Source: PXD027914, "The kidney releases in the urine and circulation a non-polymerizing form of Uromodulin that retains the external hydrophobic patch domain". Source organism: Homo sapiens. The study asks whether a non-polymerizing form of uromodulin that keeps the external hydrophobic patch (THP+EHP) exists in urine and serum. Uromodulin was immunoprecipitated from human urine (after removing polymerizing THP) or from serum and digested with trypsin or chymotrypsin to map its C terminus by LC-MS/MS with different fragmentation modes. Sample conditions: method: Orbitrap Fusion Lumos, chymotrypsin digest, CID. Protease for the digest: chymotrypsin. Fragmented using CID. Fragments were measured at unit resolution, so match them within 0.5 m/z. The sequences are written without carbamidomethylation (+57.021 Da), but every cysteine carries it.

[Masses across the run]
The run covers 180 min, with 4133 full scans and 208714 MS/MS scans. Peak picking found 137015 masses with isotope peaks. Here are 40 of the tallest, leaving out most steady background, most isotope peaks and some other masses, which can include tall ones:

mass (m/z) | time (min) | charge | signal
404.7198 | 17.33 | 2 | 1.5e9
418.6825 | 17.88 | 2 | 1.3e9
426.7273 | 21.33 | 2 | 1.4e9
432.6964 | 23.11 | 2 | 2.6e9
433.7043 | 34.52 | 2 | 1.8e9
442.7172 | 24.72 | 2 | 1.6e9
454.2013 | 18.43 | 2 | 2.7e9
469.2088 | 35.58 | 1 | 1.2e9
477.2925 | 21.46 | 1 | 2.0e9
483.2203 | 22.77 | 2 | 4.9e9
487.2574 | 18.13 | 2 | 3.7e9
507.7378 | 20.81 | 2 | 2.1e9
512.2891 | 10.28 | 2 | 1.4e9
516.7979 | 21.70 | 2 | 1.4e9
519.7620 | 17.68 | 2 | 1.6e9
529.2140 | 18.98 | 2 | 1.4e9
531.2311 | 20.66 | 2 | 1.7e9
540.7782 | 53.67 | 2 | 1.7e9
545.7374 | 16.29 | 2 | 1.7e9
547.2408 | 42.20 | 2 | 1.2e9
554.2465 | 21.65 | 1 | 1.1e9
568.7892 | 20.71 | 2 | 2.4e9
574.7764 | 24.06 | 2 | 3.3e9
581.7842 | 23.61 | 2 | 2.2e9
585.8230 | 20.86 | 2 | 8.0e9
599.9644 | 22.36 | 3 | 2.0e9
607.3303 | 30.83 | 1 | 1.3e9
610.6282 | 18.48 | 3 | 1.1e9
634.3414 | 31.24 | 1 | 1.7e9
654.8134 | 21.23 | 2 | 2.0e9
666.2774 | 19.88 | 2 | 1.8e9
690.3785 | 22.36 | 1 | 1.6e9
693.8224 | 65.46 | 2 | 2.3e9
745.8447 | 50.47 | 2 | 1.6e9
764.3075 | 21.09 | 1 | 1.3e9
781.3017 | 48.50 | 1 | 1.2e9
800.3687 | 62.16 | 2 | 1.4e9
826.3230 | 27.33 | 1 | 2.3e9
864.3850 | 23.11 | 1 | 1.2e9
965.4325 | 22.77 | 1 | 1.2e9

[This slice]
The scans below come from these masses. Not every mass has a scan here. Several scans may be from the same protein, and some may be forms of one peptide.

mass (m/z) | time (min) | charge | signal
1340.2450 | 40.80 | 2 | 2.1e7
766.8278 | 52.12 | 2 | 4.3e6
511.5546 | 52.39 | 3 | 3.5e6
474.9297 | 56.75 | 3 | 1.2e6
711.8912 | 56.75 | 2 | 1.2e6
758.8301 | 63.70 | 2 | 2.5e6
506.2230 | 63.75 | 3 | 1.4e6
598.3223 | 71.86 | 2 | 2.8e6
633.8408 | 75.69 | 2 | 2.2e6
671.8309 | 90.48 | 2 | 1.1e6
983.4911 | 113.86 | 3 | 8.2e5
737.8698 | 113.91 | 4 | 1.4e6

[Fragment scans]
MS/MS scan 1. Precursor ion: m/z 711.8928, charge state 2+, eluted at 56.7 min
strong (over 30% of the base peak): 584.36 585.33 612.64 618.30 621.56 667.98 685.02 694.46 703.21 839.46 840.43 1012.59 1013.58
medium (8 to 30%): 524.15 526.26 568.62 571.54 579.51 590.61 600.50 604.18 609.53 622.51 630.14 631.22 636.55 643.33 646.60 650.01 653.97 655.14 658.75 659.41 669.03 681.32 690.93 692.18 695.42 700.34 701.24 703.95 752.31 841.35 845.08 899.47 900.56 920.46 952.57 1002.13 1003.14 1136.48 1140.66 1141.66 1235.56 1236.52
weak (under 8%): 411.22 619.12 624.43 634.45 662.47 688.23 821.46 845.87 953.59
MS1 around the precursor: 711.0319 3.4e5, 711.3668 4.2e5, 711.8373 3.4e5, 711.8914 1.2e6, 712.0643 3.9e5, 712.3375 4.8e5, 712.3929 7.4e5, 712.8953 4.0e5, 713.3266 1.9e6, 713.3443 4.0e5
What it could be:
* RAQLDPAFIKTY: 99%
Protein: 3-mercaptopyruvate sulfurtransferase (MPST, P25325)
Fragment matches: y3 = 411.22, y4 = 524.15, b5 = 584.36, b5+i = 585.33, b11²⁺ = 621.56, b6 = 681.32, precursor-H2O²⁺ = 703.21, b7 = 752.31, y7-H2O = 821.46, y7 = 839.46, y7+i = 840.43, b8 = 899.47, b9 = 1012.59, b10 = 1140.66

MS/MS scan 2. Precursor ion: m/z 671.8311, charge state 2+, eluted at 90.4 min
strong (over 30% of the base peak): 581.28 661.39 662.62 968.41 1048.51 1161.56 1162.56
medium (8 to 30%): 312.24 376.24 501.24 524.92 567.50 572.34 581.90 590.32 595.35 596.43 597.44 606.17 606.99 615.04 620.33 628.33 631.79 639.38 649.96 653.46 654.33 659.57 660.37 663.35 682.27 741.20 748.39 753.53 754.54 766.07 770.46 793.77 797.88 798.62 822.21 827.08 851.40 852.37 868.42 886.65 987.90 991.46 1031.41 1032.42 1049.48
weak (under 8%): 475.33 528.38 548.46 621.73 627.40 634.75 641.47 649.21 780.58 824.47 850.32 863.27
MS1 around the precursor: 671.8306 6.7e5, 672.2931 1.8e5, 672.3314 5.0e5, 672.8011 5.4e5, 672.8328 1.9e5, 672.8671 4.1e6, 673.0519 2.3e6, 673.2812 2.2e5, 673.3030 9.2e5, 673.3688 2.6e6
What it could be:
* VVIYDASDQGLY: 99%
Protein: 3-mercaptopyruvate sulfurtransferase (MPST, P25325)
Fragment matches: b3 = 312.24, b4 = 475.33, b5-H2O = 572.34, b5 = 590.32, y5 = 595.35, b6 = 661.39, precursor-H2O²⁺ = 662.62, y6 = 682.27, b7 = 748.39, y8-H2O = 850.32, y8-NH3 = 851.40, y8 = 868.42, b9 = 991.46, y9 = 1031.41, y9+i = 1032.42, b10 = 1048.51, b10+i = 1049.48, b11 = 1161.56, b11+i = 1162.56

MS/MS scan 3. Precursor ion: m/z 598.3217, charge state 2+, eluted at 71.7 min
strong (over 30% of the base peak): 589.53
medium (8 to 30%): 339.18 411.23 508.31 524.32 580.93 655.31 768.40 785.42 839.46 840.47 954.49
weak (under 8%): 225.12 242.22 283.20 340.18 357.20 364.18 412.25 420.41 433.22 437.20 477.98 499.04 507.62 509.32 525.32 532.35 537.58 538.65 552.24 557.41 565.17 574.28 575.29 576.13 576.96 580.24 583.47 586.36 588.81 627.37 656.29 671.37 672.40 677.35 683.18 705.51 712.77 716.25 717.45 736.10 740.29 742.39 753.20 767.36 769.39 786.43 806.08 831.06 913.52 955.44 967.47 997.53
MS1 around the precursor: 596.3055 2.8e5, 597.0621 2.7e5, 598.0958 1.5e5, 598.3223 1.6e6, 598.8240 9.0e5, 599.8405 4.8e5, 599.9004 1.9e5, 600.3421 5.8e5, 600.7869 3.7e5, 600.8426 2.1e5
Against scan 1, the neutral mass is about 227.14 Da lighter. The peaks in common include scan 1's y3, y4 and y7. Shifted by that mass: that scan's b5 to 357.20 (b3 here), b9 to 785.42 (b7 here), b10 to 913.52 (b8 here).
What it could be:
* QLDPAFIKTY: 99%
Protein: 3-mercaptopyruvate sulfurtransferase (MPST, P25325)
Fragment matches: b2-NH3 = 225.12, b2 = 242.22, y2 = 283.20, b3-H2O = 339.18, b3 = 357.20, y3 = 411.23, y3+i = 412.25, b4-NH3 = 437.20, y4 = 524.32, precursor-H2O²⁺ = 589.53, b6-NH3 = 655.31, b6-NH3+i = 656.29, y5 = 671.37, b7-H2O = 767.36, b7-NH3 = 768.40, b7-NH3+i = 769.39, b7 = 785.42, b7+i = 786.43, y7 = 839.46, y7+i = 840.47, b8 = 913.52, y8 = 954.49, y8+i = 955.44, b9-NH3 = 997.53

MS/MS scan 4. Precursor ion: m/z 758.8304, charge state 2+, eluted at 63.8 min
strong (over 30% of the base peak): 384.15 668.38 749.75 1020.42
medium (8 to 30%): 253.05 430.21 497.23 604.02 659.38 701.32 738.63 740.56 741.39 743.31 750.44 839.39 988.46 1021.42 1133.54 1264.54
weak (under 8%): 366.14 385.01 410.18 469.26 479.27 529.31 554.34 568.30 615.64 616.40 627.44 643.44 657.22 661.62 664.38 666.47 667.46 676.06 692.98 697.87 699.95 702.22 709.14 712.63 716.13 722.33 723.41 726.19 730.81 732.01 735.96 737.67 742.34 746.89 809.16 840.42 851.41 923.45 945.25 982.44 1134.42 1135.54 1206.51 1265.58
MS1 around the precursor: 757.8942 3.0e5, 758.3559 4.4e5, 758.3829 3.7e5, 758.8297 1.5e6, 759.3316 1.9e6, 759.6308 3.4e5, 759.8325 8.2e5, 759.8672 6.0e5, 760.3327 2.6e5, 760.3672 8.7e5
What it could be:
* DHMLPGAEHFAEY: 99%
Protein: 3-mercaptopyruvate sulfurtransferase (MPST, P25325)
Fragment matches: b2 = 253.05, b3-H2O = 366.14, b3 = 384.15, b3+i = 385.01, a4 = 469.26, b4-H2O = 479.27, b4 = 497.23, y4 = 529.31, b11²⁺ = 604.02, b12-H2O²⁺ = 659.38, b12²⁺ = 668.38, y12²⁺ = 701.32, b7 = 722.33, precursor-H2O²⁺ = 749.75, b8 = 851.41, y8 = 923.45, b9 = 988.46, y9 = 1020.42, y9+i = 1021.42, y10 = 1133.54, y10+i = 1134.42, b10 = 1135.54, b11 = 1206.51, y11 = 1264.54, y11+i = 1265.58

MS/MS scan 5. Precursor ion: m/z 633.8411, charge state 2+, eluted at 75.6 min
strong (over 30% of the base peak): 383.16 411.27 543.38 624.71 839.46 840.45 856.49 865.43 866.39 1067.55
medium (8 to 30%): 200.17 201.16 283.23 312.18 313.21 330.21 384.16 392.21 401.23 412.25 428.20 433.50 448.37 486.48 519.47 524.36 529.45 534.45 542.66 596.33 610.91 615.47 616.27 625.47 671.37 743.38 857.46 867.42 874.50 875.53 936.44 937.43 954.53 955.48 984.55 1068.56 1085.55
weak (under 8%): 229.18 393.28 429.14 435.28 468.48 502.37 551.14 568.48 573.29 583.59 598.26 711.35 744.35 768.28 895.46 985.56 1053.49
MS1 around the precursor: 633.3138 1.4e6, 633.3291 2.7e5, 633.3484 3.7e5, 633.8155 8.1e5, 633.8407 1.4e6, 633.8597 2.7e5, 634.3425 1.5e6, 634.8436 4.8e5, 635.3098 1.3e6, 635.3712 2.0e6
Compared with scan 3, this peptide measures about 71.04 Da heavier. The peaks in common include scan 3's y2, y3, y4, y5, y7 and y8. Shifted by that mass: scan 3's b2 to 313.21 (b3 here), b3 to 428.20 (b4 here), b7 to 856.49 (b8 here), b8 to 984.55 (b9 here).
What it could be:
* AQLDPAFIKTY: 99%
Protein: 3-mercaptopyruvate sulfurtransferase (MPST, P25325)
Fragment matches: b2 = 200.17, y2 = 283.23, b3 = 313.21, y3 = 411.27, y3+i = 412.25, b4 = 428.20, b4+i = 429.14, y4 = 524.36, y9²⁺ or b10-H2O²⁺ = 534.45, b10²⁺ = 543.38, b6 = 596.33, y10²⁺ = 598.26, precursor-H2O²⁺ = 624.71, y5 = 671.37, b7 = 743.38, b7+i = 744.35, y7 = 839.46, y7+i = 840.45, b8 = 856.49, b8+i = 857.46, y8 = 954.53, y8+i = 955.48, b9 = 984.55, b9+i = 985.56, y9 = 1067.55, b10 = 1085.55

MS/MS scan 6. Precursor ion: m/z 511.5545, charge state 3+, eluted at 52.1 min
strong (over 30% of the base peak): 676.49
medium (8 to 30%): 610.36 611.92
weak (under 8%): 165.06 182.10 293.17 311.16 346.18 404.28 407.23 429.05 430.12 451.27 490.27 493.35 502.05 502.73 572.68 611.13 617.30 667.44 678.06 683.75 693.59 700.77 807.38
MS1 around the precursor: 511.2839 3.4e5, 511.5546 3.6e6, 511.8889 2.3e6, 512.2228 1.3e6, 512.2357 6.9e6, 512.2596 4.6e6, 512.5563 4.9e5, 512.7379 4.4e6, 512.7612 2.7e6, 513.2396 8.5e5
What it could be:
* DHM[Oxidation]LPGAEHFAEY: 90%
Protein: 3-mercaptopyruvate sulfurtransferase (MPST, P25325)
Fragment matches: y1 = 182.10, y2-H2O = 293.17, b9²⁺ = 502.73, b5 = 610.36, b11²⁺ = 611.92, b12²⁺ = 676.49

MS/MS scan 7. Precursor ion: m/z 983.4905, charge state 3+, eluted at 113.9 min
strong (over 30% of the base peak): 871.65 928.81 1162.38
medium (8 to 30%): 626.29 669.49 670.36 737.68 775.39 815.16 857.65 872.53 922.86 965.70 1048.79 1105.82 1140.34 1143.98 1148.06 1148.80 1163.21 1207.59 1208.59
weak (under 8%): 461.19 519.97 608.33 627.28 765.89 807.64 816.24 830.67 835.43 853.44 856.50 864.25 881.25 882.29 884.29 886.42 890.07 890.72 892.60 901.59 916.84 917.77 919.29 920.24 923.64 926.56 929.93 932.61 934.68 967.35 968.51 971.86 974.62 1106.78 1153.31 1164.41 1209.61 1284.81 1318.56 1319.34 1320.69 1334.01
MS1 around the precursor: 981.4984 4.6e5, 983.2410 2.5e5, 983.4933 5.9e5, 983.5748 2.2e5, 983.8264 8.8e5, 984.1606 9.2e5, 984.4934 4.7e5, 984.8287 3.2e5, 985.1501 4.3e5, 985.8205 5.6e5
What it could be:
* RGTEPEPRDGIEPGHIPGTVNIPFTDF: 90%
Protein: 3-mercaptopyruvate sulfurtransferase (MPST, P25325)
Fragment matches: y5 = 626.29, y5+i = 627.28, b12²⁺ = 669.49, b21³⁺ or b14-H2O²⁺ = 737.68, b22³⁺ = 775.39, b15²⁺ = 815.16, y7-H2O = 835.43, y7 = 853.44, b16²⁺ = 871.65, b26³⁺ = 928.81, b20²⁺ = 1048.79, b21²⁺ = 1105.82, y21²⁺ = 1140.34, b22²⁺ = 1162.38, y11 = 1207.59

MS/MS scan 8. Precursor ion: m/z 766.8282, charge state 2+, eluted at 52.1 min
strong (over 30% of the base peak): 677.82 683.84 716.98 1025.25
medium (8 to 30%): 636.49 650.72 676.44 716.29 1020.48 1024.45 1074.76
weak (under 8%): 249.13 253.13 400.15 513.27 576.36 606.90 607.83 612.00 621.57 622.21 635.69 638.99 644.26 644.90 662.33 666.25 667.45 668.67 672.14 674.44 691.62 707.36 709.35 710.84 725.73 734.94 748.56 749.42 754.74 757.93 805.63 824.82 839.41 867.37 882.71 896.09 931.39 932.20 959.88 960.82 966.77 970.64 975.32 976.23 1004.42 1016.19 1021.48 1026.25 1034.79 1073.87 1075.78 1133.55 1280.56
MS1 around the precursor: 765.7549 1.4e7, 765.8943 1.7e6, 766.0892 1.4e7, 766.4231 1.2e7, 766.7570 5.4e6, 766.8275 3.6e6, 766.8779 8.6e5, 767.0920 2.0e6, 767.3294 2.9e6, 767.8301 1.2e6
Against scan 4, the neutral mass is about 16.00 Da heavier. Recurring here: that scan's y9. Moved by the same mass, divided by the ion's charge: that scan's b3 to 400.15, b4 to 513.27, b8 to 867.37, b9 to 1004.42, b12²⁺ to 676.44.
What it could be:
* DHM[Oxidation]LPGAEHFAEY: 90%
Protein: 3-mercaptopyruvate sulfurtransferase (MPST, P25325)
Fragment matches: b3 = 400.15, b4 = 513.27, y5 = 666.25, b12²⁺ = 676.44, y12²⁺ = 709.35, precursor-H2O²⁺ = 757.93, b8 = 867.37, b9 = 1004.42, y9 = 1020.48, y9+i = 1021.48, y11 = 1280.56

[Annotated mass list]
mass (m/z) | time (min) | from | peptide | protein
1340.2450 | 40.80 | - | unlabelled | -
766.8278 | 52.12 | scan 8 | DHM[Oxidation]LPGAEHFAEY | MPST
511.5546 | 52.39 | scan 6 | DHM[Oxidation]LPGAEHFAEY | MPST
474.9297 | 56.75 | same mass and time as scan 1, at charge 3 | RAQLDPAFIKTY | MPST
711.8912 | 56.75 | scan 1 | RAQLDPAFIKTY | MPST
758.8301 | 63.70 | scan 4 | DHMLPGAEHFAEY | MPST
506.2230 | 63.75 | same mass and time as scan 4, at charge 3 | DHMLPGAEHFAEY | MPST
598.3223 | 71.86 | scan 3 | QLDPAFIKTY | MPST
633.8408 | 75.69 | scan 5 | AQLDPAFIKTY | MPST
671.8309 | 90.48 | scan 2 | VVIYDASDQGLY | MPST
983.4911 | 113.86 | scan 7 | RGTEPEPRDGIEPGHIPGTVNIPFTDF | MPST
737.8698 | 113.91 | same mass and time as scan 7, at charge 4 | RGTEPEPRDGIEPGHIPGTVNIPFTDF | MPST

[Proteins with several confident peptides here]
- Scans 1, 2, 3, 4, 5, 6, 7 and 8: 6 peptides of 3-mercaptopyruvate sulfurtransferase (MPST, P25325). These scans cover residues 73-85, 97-108, 155-166 and 190-216 of its 297 residues.